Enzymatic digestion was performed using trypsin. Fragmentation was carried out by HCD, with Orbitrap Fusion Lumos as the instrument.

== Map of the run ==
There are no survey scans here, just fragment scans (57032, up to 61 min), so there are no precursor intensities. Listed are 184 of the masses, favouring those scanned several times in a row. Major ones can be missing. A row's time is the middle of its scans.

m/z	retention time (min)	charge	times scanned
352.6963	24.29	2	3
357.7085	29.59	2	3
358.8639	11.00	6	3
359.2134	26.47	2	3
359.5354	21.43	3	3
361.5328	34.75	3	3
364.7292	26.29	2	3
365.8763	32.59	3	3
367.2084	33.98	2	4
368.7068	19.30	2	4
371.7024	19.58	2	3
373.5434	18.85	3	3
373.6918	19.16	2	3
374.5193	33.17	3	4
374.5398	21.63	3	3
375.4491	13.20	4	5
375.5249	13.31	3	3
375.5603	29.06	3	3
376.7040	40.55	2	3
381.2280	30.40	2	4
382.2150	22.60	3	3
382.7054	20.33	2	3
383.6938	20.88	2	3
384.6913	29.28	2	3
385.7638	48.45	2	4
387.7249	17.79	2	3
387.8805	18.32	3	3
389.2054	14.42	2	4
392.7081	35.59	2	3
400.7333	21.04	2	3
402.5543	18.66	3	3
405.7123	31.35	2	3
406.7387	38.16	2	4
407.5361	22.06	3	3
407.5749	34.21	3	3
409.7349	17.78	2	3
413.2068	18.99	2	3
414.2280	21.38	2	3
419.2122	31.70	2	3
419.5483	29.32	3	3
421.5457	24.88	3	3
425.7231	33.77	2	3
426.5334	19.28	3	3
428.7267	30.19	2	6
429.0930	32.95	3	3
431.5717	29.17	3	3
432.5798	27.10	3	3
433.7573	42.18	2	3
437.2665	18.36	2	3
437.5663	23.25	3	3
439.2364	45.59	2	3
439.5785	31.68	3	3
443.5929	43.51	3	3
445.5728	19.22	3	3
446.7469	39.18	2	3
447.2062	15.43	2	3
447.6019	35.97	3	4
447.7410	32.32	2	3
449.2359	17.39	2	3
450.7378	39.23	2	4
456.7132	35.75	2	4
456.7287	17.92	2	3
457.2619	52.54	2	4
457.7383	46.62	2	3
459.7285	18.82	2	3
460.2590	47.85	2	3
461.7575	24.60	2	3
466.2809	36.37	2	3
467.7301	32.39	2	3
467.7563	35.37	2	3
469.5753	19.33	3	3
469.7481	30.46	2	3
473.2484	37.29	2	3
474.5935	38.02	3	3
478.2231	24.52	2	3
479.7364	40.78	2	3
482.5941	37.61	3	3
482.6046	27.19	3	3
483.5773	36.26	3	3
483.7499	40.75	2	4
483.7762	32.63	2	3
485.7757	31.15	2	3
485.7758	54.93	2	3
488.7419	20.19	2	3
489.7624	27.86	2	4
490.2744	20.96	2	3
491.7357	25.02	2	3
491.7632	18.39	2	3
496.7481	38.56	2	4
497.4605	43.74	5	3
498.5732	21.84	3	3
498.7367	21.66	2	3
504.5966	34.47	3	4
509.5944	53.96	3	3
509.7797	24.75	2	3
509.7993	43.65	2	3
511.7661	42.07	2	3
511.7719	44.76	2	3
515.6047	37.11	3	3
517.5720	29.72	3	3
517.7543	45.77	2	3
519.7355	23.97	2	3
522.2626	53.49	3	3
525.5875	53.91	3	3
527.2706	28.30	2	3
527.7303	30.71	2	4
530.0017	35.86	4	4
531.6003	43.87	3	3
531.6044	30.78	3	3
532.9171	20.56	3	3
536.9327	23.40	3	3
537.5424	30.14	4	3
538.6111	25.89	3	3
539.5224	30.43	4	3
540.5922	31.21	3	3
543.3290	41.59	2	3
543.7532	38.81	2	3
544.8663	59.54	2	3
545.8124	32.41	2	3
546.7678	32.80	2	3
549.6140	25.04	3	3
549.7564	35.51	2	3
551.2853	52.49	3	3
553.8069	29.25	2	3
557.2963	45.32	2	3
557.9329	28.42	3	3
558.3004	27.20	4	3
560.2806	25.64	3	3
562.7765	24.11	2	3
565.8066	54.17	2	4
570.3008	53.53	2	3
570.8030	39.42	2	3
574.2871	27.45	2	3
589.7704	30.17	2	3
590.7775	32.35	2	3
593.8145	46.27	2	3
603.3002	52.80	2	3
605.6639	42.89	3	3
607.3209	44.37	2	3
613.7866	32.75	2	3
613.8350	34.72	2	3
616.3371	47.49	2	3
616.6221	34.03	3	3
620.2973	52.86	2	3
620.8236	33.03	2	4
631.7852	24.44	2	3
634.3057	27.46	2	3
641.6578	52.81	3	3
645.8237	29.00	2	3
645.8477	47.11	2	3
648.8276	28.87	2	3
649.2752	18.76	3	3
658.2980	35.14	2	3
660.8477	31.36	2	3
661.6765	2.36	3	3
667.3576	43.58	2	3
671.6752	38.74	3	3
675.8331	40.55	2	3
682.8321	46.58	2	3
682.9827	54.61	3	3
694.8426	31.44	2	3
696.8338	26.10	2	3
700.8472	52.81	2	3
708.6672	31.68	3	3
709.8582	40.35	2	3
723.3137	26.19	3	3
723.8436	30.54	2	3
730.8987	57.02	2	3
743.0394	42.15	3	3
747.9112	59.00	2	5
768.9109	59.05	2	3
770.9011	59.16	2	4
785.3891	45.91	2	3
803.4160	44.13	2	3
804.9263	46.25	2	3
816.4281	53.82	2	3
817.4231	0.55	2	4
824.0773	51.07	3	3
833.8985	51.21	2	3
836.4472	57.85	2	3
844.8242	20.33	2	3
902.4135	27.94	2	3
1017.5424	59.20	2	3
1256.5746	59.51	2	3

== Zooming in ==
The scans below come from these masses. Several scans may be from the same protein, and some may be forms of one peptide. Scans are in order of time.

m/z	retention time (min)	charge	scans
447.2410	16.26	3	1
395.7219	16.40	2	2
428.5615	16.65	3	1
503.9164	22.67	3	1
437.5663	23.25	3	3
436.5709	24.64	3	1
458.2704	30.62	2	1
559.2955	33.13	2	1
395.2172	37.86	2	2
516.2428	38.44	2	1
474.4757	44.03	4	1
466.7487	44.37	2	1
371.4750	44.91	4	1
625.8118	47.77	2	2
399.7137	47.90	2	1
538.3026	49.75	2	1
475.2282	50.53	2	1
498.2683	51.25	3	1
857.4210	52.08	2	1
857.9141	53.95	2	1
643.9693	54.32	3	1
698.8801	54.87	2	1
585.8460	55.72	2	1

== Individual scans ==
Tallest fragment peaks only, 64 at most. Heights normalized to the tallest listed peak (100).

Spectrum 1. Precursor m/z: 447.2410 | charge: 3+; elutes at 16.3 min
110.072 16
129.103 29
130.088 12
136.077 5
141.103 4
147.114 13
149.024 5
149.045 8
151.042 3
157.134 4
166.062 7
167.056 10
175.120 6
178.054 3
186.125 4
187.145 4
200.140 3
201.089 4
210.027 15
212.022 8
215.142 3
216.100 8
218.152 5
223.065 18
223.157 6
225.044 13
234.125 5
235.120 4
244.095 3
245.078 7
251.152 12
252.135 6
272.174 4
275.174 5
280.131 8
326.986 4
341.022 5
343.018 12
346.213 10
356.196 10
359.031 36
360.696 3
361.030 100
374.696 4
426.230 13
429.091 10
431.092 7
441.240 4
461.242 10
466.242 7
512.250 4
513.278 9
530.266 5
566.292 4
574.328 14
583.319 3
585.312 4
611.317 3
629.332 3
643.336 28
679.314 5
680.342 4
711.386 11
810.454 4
Peak assignments: 147.114 -> y1 +K, 218.152 -> y2 +A, 275.174 -> y3 +G, 346.213 -> y4 +A, 461.242 -> y5 +D, 574.328 -> y6 +L, 711.386 -> y7 +H, 356.196 -> y7++, 810.454 -> y8 +V, 513.278 -> y10++ +SQ, 530.266 -> b4, 629.332 -> b5 +V, 129.103 -> y1-H2O, 130.088 -> y1-NH3, 200.140 -> y2-H2O, 512.250 -> b4-H2O, 611.317 -> b5-H2O, 374.696 -> b6-H2O++, 441.240 -> prec-H2O+++, 244.095 -> internal DAG, 110.072 -> imm(H)
Best hit: EK(cam)SQVHLDAGAK (35%) / (cam)-EKSQVHLDAGAK (20%) / E(cam)KSQVHLDAGAK (20%) / something unlisted (25%)
The site of the modification is ambiguous.

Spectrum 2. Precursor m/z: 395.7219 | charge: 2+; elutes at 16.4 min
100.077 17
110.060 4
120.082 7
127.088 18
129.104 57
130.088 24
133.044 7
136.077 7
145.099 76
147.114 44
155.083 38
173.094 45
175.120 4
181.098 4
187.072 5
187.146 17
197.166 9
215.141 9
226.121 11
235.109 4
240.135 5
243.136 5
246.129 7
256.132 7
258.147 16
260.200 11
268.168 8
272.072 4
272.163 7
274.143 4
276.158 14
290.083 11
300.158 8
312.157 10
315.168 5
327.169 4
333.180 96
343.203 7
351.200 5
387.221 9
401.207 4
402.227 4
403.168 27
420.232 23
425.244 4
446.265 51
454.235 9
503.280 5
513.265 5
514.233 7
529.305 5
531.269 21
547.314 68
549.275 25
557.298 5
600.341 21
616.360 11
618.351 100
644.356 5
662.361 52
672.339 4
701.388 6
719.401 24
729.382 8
Peak assignments: 147.114 -> y1 +K, 276.158 -> y2 +E, 333.180 -> y3 +G, 446.265 -> y4 +I, 547.314 -> y5 +T, 618.351 -> y6 +A, 719.401 -> y7 +T, 173.094 -> b2 +AT, 129.104 -> y1-H2O, 130.088 -> y1-NH3, 258.147 -> y2-H2O, 315.168 -> y3-H2O, 529.305 -> y5-H2O, 600.341 -> y6-H2O, 701.388 -> y7-H2O, 351.200 -> y7-H2O++, 155.083 -> b2-H2O, 226.121 -> b3-H2O, 327.169 -> b4-H2O, 145.099 -> a2, 187.072 -> internal GE, 187.146 -> internal TI-CO, 215.141 -> internal TI, 256.132 -> internal TAT-H2O, 272.163 -> internal TIG, 274.143 -> internal TAT, 300.158 -> internal IGE, 343.203 -> internal ATIG, 401.207 -> internal TIGE
Best hit: ATATIGEK (99%)

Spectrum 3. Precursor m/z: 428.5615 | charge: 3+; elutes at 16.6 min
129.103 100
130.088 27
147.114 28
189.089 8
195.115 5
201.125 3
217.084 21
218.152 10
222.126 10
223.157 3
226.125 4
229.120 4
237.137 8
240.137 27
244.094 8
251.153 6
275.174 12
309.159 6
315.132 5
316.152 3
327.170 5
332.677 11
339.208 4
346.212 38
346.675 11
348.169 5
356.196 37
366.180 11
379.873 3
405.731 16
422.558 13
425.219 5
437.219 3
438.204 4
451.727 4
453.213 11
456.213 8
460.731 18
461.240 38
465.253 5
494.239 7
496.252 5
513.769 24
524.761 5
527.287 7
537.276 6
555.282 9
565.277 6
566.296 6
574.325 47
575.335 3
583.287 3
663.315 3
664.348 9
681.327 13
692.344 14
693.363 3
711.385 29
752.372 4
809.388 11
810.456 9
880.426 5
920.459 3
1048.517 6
Peak assignments: 147.114 -> y1 +K, 218.152 -> y2 +A, 275.174 -> y3 +G, 346.212 -> y4 +A, 461.240 -> y5 +D, 574.325 -> y6 +L, 711.385 -> y7 +H, 356.196 -> y7++, 810.456 -> y8 +V, 405.731 -> y8++, 513.769 -> y10++ +SQ(deam), 129.103 -> y1-H2O, 130.088 -> y1-NH3, 201.125 -> y2-NH3, 240.137 -> b2-H2O, 327.170 -> b3-H2O, 456.213 -> b4-H2O, 555.282 -> b5-H2O, 692.344 -> b6-H2O, 346.675 -> b6-H2O++, 920.459 -> b8-H2O, 460.731 -> b8-H2O++, 496.252 -> b9-H2O++, 1048.517 -> b10-H2O, 524.761 -> b10-H2O++, 422.558 -> prec-H2O+++, 189.089 -> internal SQ(deam)-CO, 217.084 -> internal SQ(deam), 223.157 -> internal HL-CO, 229.120 -> internal Q(deam)V, 237.137 -> internal VH, 244.094 -> internal DAG, 251.153 -> internal HL, 315.132 -> internal DAGA, 316.152 -> internal SQ(deam)V, 366.180 -> internal Q(deam)VH, 437.219 -> internal HLDA, 453.213 -> internal SQ(deam)VH, 465.253 -> internal VHLD
Best hit: EKSQ(deam)VHLDAGAK (99%)

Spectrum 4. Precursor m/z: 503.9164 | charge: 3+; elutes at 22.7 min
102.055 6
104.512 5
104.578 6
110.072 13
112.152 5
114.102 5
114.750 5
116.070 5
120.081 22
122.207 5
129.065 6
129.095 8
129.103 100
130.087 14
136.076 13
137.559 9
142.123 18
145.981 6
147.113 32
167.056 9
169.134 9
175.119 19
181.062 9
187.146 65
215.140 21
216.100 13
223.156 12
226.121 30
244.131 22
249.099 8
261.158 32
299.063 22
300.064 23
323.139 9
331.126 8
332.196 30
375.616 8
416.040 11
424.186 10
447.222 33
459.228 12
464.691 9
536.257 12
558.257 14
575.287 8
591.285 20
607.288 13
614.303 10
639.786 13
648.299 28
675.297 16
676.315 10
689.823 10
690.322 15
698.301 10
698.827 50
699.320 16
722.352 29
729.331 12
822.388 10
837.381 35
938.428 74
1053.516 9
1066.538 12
Peak assignments: 147.113 -> y1 +K, 261.158 -> y2 +N, 332.196 -> y3 +A, 447.222 -> y4 +D, 575.287 -> y5 +Q, 722.352 -> y6 +F, 837.381 -> y7 +D, 938.428 -> y8 +T, 1066.538 -> y9 +K, 591.285 -> y10++ +D, 648.299 -> y11++ +N, 698.827 -> y12++ +T, 215.140 -> b2 +IT, 129.103 -> y1-H2O, 130.087 -> y1-NH3, 244.131 -> y2-NH3, 558.257 -> y5-NH3, 639.786 -> y11-NH3++, 689.823 -> y12-H2O++, 690.322 -> y12-NH3++, 459.228 -> b8-H2O++, 187.146 -> a2, 216.100 -> internal TN, 331.126 -> internal TND, 120.081 -> imm(F)
Best hit: ITNDKTDFQDANK (99%)

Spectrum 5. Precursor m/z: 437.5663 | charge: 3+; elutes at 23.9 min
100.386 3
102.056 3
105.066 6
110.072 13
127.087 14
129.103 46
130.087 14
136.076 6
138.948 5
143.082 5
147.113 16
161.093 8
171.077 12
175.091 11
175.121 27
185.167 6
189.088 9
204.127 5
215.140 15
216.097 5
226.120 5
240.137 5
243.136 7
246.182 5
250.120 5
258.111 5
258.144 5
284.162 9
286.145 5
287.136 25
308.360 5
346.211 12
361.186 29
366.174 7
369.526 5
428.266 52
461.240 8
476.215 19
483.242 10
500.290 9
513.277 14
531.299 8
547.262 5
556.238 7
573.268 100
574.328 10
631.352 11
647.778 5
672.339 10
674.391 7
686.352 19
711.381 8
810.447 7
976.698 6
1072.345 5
Relative to scan 3, this peptide measures about 27.01 Da heavier. Recurring here: that scan's y1, y4, y5, y6, y7 and y8.
Peak assignments: 147.113 -> y1 +K, 346.211 -> y4 +AGA, 461.240 -> y5 +D, 574.328 -> y6 +L, 711.381 -> y7 +H, 810.447 -> y8 +V, 513.277 -> y10++ +SQ, 286.145 -> b2 +(fo)-EK, 483.242 -> b8++, 547.262 -> b10++ +AG, 129.103 -> y1-H2O, 130.087 -> y1-NH3, 258.144 -> a2, 102.056 -> imm(E), 110.072 -> imm(H)
Best hit: (fo)-EKSQVHLDAGAK (65%) / EK(fo)SQVHLDAGAK (5%) / something unlisted (30%)
The site of the modification is ambiguous.

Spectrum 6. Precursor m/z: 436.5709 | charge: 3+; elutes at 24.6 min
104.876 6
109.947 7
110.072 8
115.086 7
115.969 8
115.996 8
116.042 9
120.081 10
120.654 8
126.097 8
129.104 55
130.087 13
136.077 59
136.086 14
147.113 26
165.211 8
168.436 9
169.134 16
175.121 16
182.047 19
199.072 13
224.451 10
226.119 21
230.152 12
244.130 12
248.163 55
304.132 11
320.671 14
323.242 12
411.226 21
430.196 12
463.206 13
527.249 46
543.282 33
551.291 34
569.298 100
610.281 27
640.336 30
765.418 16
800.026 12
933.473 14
Peak assignments: 147.113 -> y1 +K, 248.163 -> y2 +T, 411.226 -> y3 +Y, 569.298 -> y5 +GT, 765.418 -> y7 +PV, 543.282 -> b5, 640.336 -> b6 +P, 320.671 -> b6++, 129.104 -> y1-H2O, 130.087 -> y1-NH3, 230.152 -> y2-H2O, 551.291 -> y5-H2O, 933.473 -> y9-H2O, 244.130 -> internal DK, 430.196 -> internal DKGE, 136.077 -> imm(Y)
Best hit: IDKGEPVGTYTK (99%)

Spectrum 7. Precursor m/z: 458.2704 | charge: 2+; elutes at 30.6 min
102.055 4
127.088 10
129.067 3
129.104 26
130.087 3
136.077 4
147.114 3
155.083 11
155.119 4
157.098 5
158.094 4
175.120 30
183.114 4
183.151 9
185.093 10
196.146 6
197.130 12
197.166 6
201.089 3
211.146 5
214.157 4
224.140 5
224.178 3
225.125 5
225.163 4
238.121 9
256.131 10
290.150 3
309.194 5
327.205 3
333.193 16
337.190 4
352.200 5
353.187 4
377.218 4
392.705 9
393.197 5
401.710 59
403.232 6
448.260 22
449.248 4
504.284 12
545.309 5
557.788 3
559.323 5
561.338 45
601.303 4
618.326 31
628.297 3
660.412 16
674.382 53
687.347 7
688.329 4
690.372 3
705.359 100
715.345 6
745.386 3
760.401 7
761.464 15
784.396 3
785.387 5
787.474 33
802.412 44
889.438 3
Peak assignments: 175.120 -> y1 +R, 377.218 -> y3 +TT, 448.260 -> y4 +A, 561.338 -> y5 +I, 660.412 -> y6 +V, 761.464 -> y7 +T, 155.083 -> b2 +GP, 256.131 -> b3 +T, 158.094 -> y1-NH3, 238.121 -> b3-H2O, 337.190 -> b4-H2O, 127.088 -> a2
Best hit: GPTVIATTR (99%)

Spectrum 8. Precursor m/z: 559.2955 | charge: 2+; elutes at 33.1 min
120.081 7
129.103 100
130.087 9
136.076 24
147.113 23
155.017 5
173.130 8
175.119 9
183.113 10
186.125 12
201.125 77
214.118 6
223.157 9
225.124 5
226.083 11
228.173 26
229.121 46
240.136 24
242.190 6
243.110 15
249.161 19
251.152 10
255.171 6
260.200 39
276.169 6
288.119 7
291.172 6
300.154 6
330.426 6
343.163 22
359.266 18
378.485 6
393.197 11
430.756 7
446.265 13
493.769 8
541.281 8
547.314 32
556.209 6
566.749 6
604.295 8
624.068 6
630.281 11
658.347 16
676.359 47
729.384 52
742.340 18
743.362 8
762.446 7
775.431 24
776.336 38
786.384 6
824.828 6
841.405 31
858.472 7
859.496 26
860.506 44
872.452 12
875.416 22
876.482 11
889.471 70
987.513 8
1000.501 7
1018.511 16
Peak assignments: 147.113 -> y1 +K, 260.200 -> y2 +I, 446.265 -> y4 +GE, 547.314 -> y5 +T, 676.359 -> y6 +E, 775.431 -> y7 +V, 889.471 -> y8 +N, 1018.511 -> y9 +E, 229.121 -> b2 +VE, 343.163 -> b3 +N, 129.103 -> y1-H2O, 130.087 -> y1-NH3, 242.190 -> y2-H2O, 658.347 -> y6-H2O, 872.452 -> y8-NH3, 1000.501 -> y9-H2O, 201.125 -> a2
Best hit: VENVETGEIK (99%)

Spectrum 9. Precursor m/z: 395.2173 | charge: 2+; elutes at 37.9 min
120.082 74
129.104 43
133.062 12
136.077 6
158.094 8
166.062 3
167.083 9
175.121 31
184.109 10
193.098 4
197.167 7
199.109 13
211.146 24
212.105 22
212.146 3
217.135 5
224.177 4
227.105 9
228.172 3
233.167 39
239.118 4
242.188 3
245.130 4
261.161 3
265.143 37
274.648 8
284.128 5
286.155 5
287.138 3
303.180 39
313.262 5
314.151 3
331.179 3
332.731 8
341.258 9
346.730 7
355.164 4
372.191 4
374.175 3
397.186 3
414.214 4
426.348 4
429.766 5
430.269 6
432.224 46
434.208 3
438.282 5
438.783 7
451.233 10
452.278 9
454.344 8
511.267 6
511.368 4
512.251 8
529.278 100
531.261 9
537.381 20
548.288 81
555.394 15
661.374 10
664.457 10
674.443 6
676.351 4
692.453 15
Peak assignments: 175.121 -> y1 +R, 303.180 -> y3 +GA, 432.224 -> y4 +E, 529.278 -> y5 +P, 265.143 -> y5++, 676.351 -> y6 +F, 261.161 -> b2 +LF, 158.094 -> y1-NH3, 286.155 -> y3-NH3, 414.214 -> y4-H2O, 511.267 -> y5-H2O, 512.251 -> y5-NH3, 233.167 -> a2, 199.109 -> internal PE-CO, 217.135 -> internal FP-CO, 227.105 -> internal PE, 245.130 -> internal FP, 284.128 -> internal PEG, 355.164 -> internal PEGA, 374.175 -> internal FPE, 120.082 -> imm(F)
Best hit: LFPEGAR (90%)

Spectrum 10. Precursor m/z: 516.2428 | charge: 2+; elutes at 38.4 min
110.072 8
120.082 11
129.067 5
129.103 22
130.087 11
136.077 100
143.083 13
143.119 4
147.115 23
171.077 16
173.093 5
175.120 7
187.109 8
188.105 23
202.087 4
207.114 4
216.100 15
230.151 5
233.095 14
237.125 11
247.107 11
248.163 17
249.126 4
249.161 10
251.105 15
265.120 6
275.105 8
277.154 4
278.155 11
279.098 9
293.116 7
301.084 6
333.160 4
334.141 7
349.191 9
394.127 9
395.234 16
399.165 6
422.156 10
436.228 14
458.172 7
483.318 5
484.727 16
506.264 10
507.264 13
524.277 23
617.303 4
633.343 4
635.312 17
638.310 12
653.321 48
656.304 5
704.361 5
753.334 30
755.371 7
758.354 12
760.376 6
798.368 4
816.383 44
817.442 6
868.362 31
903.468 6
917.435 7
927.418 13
Peak assignments: 147.115 -> y1 +K, 248.163 -> y2 +T, 395.234 -> y3 +F, 524.277 -> y4 +E, 653.321 -> y5 +E, 816.383 -> y6 +Y, 917.435 -> y7 +T, 216.100 -> b2 +NT, 129.103 -> y1-H2O, 130.087 -> y1-NH3, 230.151 -> y2-H2O, 506.264 -> y4-H2O, 635.312 -> y5-H2O, 798.368 -> y6-H2O, 188.105 -> a2, 237.125 -> internal TY-CO, 249.126 -> internal FT, 265.120 -> internal TY, 275.105 -> internal YE-H2O, 293.116 -> internal YE, 120.082 -> imm(F), 136.077 -> imm(Y)
Best hit: NTYEEFTK (99%)

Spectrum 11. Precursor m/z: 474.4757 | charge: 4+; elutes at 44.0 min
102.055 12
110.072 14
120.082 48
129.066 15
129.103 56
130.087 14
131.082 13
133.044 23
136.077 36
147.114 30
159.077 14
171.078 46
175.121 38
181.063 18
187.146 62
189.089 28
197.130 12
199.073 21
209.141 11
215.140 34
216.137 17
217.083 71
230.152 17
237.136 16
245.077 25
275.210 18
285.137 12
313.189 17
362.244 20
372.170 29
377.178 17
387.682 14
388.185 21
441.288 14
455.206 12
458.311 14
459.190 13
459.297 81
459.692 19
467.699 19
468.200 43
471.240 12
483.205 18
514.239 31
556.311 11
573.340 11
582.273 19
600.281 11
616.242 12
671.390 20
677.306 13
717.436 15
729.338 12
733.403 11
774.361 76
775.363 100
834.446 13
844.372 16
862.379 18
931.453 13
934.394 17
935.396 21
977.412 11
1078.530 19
Peak assignments: 147.114 -> y1 +K, 275.210 -> y2 +K, 362.244 -> y3 +S, 459.297 -> y4 +P, 230.152 -> y4++, 573.340 -> y5 +N, 931.453 -> y8 +DEN, 1078.530 -> y9 +F, 217.083 -> b2 +TD, 129.103 -> y1-H2O, 130.087 -> y1-NH3, 441.288 -> y4-H2O, 556.311 -> y5-NH3, 199.073 -> b2-H2O, 189.089 -> a2, 313.189 -> internal PSK, 372.170 -> internal SFH, 471.240 -> internal SFHV, 102.055 -> imm(E), 110.072 -> imm(H), 120.082 -> imm(F)
Best hit: TDESFHVFDENNPSKK isolated at M+1 (99%)

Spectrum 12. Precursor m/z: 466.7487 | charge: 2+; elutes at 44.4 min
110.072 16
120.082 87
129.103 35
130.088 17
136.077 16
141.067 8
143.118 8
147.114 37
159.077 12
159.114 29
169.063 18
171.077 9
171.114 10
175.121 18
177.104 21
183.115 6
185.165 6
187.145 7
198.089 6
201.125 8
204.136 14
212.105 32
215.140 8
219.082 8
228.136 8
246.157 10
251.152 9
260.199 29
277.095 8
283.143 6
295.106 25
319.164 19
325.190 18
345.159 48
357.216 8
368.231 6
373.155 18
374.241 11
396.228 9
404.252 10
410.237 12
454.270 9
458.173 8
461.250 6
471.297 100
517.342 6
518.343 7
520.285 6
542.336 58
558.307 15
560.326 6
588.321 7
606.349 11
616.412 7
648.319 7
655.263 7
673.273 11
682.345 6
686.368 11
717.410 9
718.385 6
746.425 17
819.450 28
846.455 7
Peak assignments: 147.114 -> y1 +K, 260.199 -> y2 +L, 374.241 -> y3 +N, 471.297 -> y4 +P, 542.336 -> y5 +A, 746.425 -> y7 +GF, 129.103 -> y1-H2O, 130.088 -> y1-NH3, 357.216 -> y3-NH3, 454.270 -> y4-NH3, 169.063 -> b2-H2O, 373.155 -> b4-H2O, 159.077 -> a2, 212.105 -> internal PN, 228.136 -> internal NL, 283.143 -> internal APN, 325.190 -> internal PNL, 396.228 -> internal APNL, 120.082 -> imm(F)
Best hit: EGGFAPNLK (99%)

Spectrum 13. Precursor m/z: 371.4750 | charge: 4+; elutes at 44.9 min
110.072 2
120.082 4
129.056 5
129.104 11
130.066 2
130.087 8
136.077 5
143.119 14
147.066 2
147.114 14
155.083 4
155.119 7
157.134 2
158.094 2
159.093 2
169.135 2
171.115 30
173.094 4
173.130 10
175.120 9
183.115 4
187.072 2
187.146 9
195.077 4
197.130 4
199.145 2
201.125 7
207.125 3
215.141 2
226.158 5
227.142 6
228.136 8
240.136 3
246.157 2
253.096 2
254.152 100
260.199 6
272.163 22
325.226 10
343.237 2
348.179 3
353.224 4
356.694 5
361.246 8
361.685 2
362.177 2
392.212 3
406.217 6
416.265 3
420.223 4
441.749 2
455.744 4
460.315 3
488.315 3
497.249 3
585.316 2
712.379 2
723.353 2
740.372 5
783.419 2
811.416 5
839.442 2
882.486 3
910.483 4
Peak assignments: 147.114 -> y1 +K, 260.199 -> y2 +I, 361.246 -> y3 +T, 460.315 -> y4 +V, 740.372 -> b6, 839.442 -> b7 +V, 420.223 -> b7++, 910.483 -> b8 +A, 455.744 -> b8++, 129.104 -> y1-H2O, 130.087 -> y1-NH3, 343.237 -> y3-H2O, 497.249 -> b4-NH3, 723.353 -> b6-NH3, 361.685 -> b6-H2O++, 362.177 -> b6-NH3++, 712.379 -> a6, 882.486 -> a8
Best hit: KDRNPEVALVTIK (99%)

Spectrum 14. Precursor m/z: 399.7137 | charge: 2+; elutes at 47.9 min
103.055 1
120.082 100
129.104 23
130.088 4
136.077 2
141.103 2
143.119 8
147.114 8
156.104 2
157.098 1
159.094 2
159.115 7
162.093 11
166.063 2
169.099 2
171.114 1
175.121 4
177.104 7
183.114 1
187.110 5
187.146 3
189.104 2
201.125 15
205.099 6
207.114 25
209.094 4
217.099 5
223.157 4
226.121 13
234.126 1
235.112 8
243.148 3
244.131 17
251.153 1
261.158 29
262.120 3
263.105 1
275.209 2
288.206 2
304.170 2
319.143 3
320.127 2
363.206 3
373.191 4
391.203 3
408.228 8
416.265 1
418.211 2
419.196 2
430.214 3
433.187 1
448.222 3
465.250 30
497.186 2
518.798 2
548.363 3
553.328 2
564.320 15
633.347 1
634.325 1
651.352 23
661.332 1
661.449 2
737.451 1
Peak assignments: 147.114 -> y1 +K, 261.158 -> y2 +N, 408.228 -> y3 +F, 465.250 -> y4 +G, 564.320 -> y5 +V, 651.352 -> y6 +S, 235.112 -> b2 +FS, 391.203 -> b4 +VG, 129.104 -> y1-H2O, 130.088 -> y1-NH3, 243.148 -> y2-H2O, 244.131 -> y2-NH3, 448.222 -> y4-NH3, 633.347 -> y6-H2O, 634.325 -> y6-NH3, 217.099 -> b2-H2O, 373.191 -> b4-H2O, 207.114 -> a2, 363.206 -> a4, 157.098 -> internal VG, 159.115 -> internal SV-CO, 169.099 -> internal SV-H2O, 177.104 -> internal GF-CO, 187.110 -> internal SV, 205.099 -> internal GF, 234.126 -> internal FN-CO, 262.120 -> internal FN, 304.170 -> internal VGF, 319.143 -> internal GFN, 418.211 -> internal VGFN, 120.082 -> imm(F)
Best hit: FSVGFNK (99%)

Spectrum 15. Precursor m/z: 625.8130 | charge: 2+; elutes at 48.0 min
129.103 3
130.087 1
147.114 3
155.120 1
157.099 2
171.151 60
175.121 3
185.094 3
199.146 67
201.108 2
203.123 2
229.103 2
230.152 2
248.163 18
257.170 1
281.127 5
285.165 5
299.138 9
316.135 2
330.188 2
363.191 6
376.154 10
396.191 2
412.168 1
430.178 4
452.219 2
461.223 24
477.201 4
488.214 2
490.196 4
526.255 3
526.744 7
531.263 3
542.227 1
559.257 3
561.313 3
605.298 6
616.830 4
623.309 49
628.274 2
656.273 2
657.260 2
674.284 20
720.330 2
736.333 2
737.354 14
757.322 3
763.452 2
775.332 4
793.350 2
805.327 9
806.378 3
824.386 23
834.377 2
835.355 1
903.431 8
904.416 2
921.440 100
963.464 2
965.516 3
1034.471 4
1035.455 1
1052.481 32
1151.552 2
Peak assignments: 147.114 -> y1 +K, 248.163 -> y2 +T, 363.191 -> y3 +D, 526.255 -> y4 +Y, 623.309 -> y5 +P, 737.354 -> y6 +N, 824.386 -> y7 +S, 921.440 -> y8 +P, 461.223 -> y8++, 1052.481 -> y9 +M, 526.744 -> y9++, 1151.552 -> y10 +V, 199.146 -> b2 +VV, 330.188 -> b3 +M, 129.103 -> y1-H2O, 130.087 -> y1-NH3, 230.152 -> y2-H2O, 605.298 -> y5-H2O, 720.330 -> y6-NH3, 806.378 -> y7-H2O, 903.431 -> y8-H2O, 904.416 -> y8-NH3, 452.219 -> y8-H2O++, 1034.471 -> y9-H2O, 1035.455 -> y9-NH3, 171.151 -> a2, 157.099 -> internal PS-CO, 185.094 -> internal PS, 201.108 -> internal MP-CO, 229.103 -> internal MP, 281.127 -> internal PSN-H2O, 299.138 -> internal PSN, 316.135 -> internal MPS, 376.154 -> internal PYD, 396.191 -> internal PSNP, 430.178 -> internal MPSN, 477.201 -> internal PYDT, 490.196 -> internal NPYD, 559.257 -> internal PSNPY, 674.284 -> internal PSNPYD
Best hit: VVMPSNPYDTK (99%)

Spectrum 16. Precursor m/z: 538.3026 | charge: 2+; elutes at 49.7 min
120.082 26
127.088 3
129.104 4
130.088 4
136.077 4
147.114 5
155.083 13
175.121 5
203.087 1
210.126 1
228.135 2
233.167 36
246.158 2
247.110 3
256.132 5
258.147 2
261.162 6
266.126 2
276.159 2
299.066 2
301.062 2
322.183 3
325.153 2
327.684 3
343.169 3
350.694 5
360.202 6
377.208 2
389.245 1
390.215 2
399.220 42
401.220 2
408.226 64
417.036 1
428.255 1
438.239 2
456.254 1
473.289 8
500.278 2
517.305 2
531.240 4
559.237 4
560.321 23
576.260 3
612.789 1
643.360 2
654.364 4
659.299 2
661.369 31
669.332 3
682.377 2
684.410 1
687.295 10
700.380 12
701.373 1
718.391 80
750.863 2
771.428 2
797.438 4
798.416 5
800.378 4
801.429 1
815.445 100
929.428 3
Peak assignments: 175.121 -> y1 +R, 246.158 -> y2 +A, 360.202 -> y3 +N, 473.289 -> y4 +L, 560.321 -> y5 +S, 661.369 -> y6 +T, 718.391 -> y7 +G, 815.445 -> y8 +P, 408.226 -> y8++, 261.162 -> b2 +FL, 643.360 -> y6-H2O, 322.183 -> y6-H2O++, 700.380 -> y7-H2O, 350.694 -> y7-H2O++, 797.438 -> y8-H2O, 798.416 -> y8-NH3, 399.220 -> y8-H2O++, 233.167 -> a2, 127.088 -> internal PG-CO, 155.083 -> internal PG, 228.135 -> internal LN, 256.132 -> internal PGT, 120.082 -> imm(F)
Best hit: FLPGTSLNAR (99%)

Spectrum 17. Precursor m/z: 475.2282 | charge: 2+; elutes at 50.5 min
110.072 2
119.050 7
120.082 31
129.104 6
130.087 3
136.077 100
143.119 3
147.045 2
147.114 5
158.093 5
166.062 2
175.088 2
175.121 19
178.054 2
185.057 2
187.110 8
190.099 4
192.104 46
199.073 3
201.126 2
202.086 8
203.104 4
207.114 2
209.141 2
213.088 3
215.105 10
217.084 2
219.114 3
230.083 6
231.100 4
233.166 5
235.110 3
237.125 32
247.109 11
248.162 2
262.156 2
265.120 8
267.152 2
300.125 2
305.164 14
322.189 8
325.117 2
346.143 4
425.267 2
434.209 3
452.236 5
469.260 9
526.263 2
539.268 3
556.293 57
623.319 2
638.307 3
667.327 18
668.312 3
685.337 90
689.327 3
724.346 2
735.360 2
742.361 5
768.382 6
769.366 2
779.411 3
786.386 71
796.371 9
Peak assignments: 175.121 -> y1 +R, 322.189 -> y2 +F, 469.260 -> y3 +F, 556.293 -> y4 +S, 685.337 -> y5 +E, 786.386 -> y6 +T, 265.120 -> b2 +YT, 158.093 -> y1-NH3, 305.164 -> y2-NH3, 452.236 -> y3-NH3, 539.268 -> y4-NH3, 667.327 -> y5-H2O, 668.312 -> y5-NH3, 768.382 -> y6-H2O, 769.366 -> y6-NH3, 247.109 -> b2-H2O, 237.125 -> a2, 199.073 -> internal ES-H2O, 203.104 -> internal TE-CO, 207.114 -> internal SF-CO, 213.088 -> internal TE-H2O, 217.084 -> internal ES, 231.100 -> internal TE, 235.110 -> internal SF, 120.082 -> imm(F), 136.077 -> imm(Y)
Best hit: YTESFFR (99%)

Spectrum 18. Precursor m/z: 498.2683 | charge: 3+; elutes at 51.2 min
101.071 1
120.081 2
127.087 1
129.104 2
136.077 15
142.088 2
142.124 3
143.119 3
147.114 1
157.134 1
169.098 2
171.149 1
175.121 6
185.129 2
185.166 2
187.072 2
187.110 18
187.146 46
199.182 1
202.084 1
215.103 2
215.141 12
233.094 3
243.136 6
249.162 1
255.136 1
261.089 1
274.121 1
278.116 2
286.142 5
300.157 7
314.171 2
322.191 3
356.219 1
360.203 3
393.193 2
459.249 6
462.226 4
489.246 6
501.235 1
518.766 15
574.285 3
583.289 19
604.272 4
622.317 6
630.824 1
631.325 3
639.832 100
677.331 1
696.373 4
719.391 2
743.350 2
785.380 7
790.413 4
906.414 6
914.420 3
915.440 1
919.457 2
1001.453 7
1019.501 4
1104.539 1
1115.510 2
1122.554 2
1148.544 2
Peak assignments: 175.121 -> y1 +R, 360.203 -> y3 +QG, 489.246 -> y4 +E, 604.272 -> y5 +D, 462.226 -> y7++ +YR, 518.766 -> y8++ +I, 583.289 -> y9++ +E, 639.832 -> y10++ +L, 696.373 -> y11++ +I, 215.141 -> b2 +TI, 631.325 -> b10++, 743.350 -> y6-NH3, 906.414 -> y7-NH3, 1019.501 -> y8-NH3, 1148.544 -> y9-NH3, 574.285 -> y9-H2O++, 630.824 -> y10-H2O++, 187.146 -> a2, 243.136 -> internal LE, 356.219 -> internal ILE, 101.071 -> imm(Q), 136.077 -> imm(Y)
Best hit: TILEIYRDEQGR (99%)

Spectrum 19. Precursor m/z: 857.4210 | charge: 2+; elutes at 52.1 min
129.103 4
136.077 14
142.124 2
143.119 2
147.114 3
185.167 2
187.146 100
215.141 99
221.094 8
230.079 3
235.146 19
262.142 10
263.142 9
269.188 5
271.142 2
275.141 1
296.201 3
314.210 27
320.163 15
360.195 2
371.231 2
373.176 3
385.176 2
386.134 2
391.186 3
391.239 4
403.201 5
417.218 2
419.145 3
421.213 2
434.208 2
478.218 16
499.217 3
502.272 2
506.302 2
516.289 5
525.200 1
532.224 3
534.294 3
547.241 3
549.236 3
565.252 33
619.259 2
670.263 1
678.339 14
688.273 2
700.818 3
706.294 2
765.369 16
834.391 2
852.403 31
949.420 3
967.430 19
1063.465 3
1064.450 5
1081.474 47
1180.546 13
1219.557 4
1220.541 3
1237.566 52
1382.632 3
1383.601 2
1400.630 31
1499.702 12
Peak assignments: 147.114 -> y1 +K, 262.142 -> y2 +D, 391.186 -> y3 +E, 478.218 -> y4 +S, 565.252 -> y5 +S, 678.339 -> y6 +L, 765.369 -> y7 +S, 852.403 -> y8 +S, 967.430 -> y9 +D, 1081.474 -> y10 +N, 1180.546 -> y11 +V, 1237.566 -> y12 +G, 1400.630 -> y13 +Y, 700.818 -> y13++, 1499.702 -> y14 +V, 215.141 -> b2 +TI, 314.210 -> b3 +V, 534.294 -> b5 +YG, 129.103 -> y1-H2O, 373.176 -> y3-H2O, 547.241 -> y5-H2O, 834.391 -> y8-H2O, 949.420 -> y9-H2O, 1063.465 -> y10-H2O, 1064.450 -> y10-NH3, 1219.557 -> y12-H2O, 1220.541 -> y12-NH3, 1382.632 -> y13-H2O, 1383.601 -> y13-NH3, 296.201 -> b3-H2O, 516.289 -> b5-H2O, 187.146 -> a2, 506.302 -> a5, 221.094 -> internal YG, 230.079 -> internal ND, 235.146 -> internal VY-CO, 263.142 -> internal VY, 271.142 -> internal GVN, 320.163 -> internal VYG, 419.145 -> internal SSED, 434.208 -> internal YGVN, 136.077 -> imm(Y)
Best hit: TIVYGVNDSSLSSEDK (99%)

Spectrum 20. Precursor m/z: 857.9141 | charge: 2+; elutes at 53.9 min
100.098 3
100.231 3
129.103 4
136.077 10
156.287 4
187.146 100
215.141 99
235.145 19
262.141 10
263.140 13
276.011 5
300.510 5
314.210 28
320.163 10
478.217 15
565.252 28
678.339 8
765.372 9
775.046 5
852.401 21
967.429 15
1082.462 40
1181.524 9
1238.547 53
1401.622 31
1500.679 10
Relative to scan 19, the neutral mass is about 0.99 Da heavier. Recurring here: scan 19's b3, y2, y4, y5, y6, y7, y8 and y9. Shifted by that mass: scan 19's y10 to 1082.462, y11 to 1181.524, y12 to 1238.547, y13 to 1401.622, y14 to 1500.679.
Peak assignments: 262.141 -> y2 +DK, 478.217 -> y4 +SE, 565.252 -> y5 +S, 678.339 -> y6 +L, 765.372 -> y7 +S, 852.401 -> y8 +S, 967.429 -> y9 +D, 1082.462 -> y10 +N(deam), 1181.524 -> y11 +V, 1238.547 -> y12 +G, 1401.622 -> y13 +Y, 1500.679 -> y14 +V, 215.141 -> b2 +TI, 314.210 -> b3 +V, 129.103 -> y1-H2O, 187.146 -> a2, 235.145 -> internal VY-CO, 263.140 -> internal VY, 320.163 -> internal VYG, 136.077 -> imm(Y)
Best hit: TIVYGVN(deam)DSSLSSEDK (99%)

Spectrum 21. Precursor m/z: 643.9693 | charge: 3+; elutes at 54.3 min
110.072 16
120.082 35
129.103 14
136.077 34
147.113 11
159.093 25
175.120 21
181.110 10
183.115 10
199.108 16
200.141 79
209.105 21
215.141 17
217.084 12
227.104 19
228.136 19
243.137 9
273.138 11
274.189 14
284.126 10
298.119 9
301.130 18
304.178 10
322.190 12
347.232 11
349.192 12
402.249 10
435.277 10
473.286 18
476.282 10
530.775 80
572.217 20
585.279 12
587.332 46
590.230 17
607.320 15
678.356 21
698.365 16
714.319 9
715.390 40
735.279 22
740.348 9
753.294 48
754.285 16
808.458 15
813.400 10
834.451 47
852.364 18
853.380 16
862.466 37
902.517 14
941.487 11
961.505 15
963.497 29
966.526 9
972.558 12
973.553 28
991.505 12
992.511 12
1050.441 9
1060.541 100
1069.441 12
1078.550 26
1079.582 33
Peak assignments: 175.120 -> y1 +R, 402.249 -> y3 +NL, 473.286 -> y4 +A, 587.332 -> y5 +N, 715.390 -> y6 +Q, 862.466 -> y7 +F, 991.505 -> y8 +E, 1078.550 -> y9 +S, 301.130 -> b2 +HY, 590.230 -> b5 +DSS, 753.294 -> b6 +Y, 852.364 -> b7 +V, 698.365 -> y6-NH3, 1060.541 -> y9-H2O, 530.775 -> y9-H2O++, 572.217 -> b5-H2O, 735.279 -> b6-H2O, 1050.441 -> b9-H2O, 273.138 -> a2, 110.072 -> imm(H), 120.082 -> imm(F), 136.077 -> imm(Y), 992.511 -> y8 13C
Best hit: HYDSSYVSEFQNANLR (99%)
Likely interfering peptide: HALIIYDDLSK/2 at m/z 644.36, with 147.113 -> y1, 209.105 -> b2, 322.190 -> b3, 347.232 -> y3, 435.277 -> b4, 740.348 -> y6, 941.487 -> b8, 966.526 -> y8

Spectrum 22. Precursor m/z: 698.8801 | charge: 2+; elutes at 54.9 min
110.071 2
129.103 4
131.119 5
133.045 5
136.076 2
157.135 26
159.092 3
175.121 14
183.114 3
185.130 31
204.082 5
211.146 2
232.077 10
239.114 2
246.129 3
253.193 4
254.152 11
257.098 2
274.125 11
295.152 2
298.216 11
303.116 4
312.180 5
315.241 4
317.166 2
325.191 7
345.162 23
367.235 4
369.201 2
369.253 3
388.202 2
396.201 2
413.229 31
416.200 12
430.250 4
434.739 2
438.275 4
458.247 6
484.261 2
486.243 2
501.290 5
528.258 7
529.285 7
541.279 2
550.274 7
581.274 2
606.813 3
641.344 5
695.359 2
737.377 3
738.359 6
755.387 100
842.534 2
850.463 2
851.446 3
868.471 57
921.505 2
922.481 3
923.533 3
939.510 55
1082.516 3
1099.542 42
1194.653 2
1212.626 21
Peak assignments: 175.121 -> y1 +R, 312.180 -> y2 +H, 413.229 -> y3 +T, 528.258 -> y4 +D, 641.344 -> y5 +L, 755.387 -> y7 +GG, 868.471 -> y8 +I, 434.739 -> y8++, 939.510 -> y9 +A, 1099.542 -> y10 +C(cam), 550.274 -> y10++, 1212.626 -> y11 +L, 606.813 -> y11++, 185.130 -> b2 +AI, 298.216 -> b3 +L, 458.247 -> b4 +C(cam), 529.285 -> b5 +A, 295.152 -> y2-NH3, 396.201 -> y3-NH3, 737.377 -> y7-H2O, 738.359 -> y7-NH3, 850.463 -> y8-H2O, 851.446 -> y8-NH3, 921.505 -> y9-H2O, 922.481 -> y9-NH3, 1082.516 -> y10-NH3, 157.135 -> a2, 430.250 -> a4, 501.290 -> a5, 204.082 -> internal C(cam)A-CO, 232.077 -> internal C(cam)A, 239.114 -> internal TH, 246.129 -> internal LC(cam)-CO, 274.125 -> internal LC(cam), 345.162 -> internal LC(cam)A, 110.071 -> imm(H), 133.045 -> imm(C(cam))
Best hit: AILC(cam)AIGGLDTHR (99%)

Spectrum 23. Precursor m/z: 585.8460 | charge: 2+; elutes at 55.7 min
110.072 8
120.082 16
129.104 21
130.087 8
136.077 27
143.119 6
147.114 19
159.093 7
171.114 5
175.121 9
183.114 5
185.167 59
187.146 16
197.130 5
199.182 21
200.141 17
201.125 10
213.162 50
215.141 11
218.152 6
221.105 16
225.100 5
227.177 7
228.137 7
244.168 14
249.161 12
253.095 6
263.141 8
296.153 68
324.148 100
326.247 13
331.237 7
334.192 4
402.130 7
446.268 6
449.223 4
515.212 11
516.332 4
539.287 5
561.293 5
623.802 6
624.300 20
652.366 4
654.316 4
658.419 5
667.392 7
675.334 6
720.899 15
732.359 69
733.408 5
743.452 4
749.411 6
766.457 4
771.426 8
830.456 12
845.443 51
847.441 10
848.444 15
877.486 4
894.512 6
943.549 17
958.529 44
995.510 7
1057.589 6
Peak assignments: 147.114 -> y1 +K, 218.152 -> y2 +A, 331.237 -> y3 +L, 446.268 -> y4 +D, 561.293 -> y5 +D, 675.334 -> y6 +N, 732.359 -> y7 +G, 845.443 -> y8 +I, 958.529 -> y9 +I, 1057.589 -> y10 +V, 213.162 -> b2 +LV, 326.247 -> b3 +I, 129.104 -> y1-H2O, 130.087 -> y1-NH3, 200.141 -> y2-H2O, 201.125 -> y2-NH3, 185.167 -> a2, 402.130 -> internal GNDD
Best hit: LVIIGNDDLAK (99%)

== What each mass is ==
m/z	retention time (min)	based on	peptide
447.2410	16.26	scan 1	EK(cam)SQVHLDAGAK (only a guess)
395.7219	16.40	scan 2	ATATIGEK
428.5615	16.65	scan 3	EKSQ(deam)VHLDAGAK
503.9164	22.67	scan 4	ITNDKTDFQDANK
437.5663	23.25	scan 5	(fo)-EKSQVHLDAGAK (uncertain)
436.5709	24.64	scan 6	IDKGEPVGTYTK
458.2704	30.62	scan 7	GPTVIATTR
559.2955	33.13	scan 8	VENVETGEIK
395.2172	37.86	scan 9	LFPEGAR
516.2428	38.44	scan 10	NTYEEFTK
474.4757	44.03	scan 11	TDESFHVFDENNPSKK isolated at M+1
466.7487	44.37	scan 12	EGGFAPNLK
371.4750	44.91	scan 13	KDRNPEVALVTIK
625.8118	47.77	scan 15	VVMPSNPYDTK
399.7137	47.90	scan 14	FSVGFNK
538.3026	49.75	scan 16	FLPGTSLNAR
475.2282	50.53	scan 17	YTESFFR
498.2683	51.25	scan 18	TILEIYRDEQGR
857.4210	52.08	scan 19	TIVYGVNDSSLSSEDK
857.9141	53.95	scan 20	TIVYGVN(deam)DSSLSSEDK
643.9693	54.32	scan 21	HYDSSYVSEFQNANLR
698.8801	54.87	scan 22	AILC(cam)AIGGLDTHR
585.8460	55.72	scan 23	LVIIGNDDLAK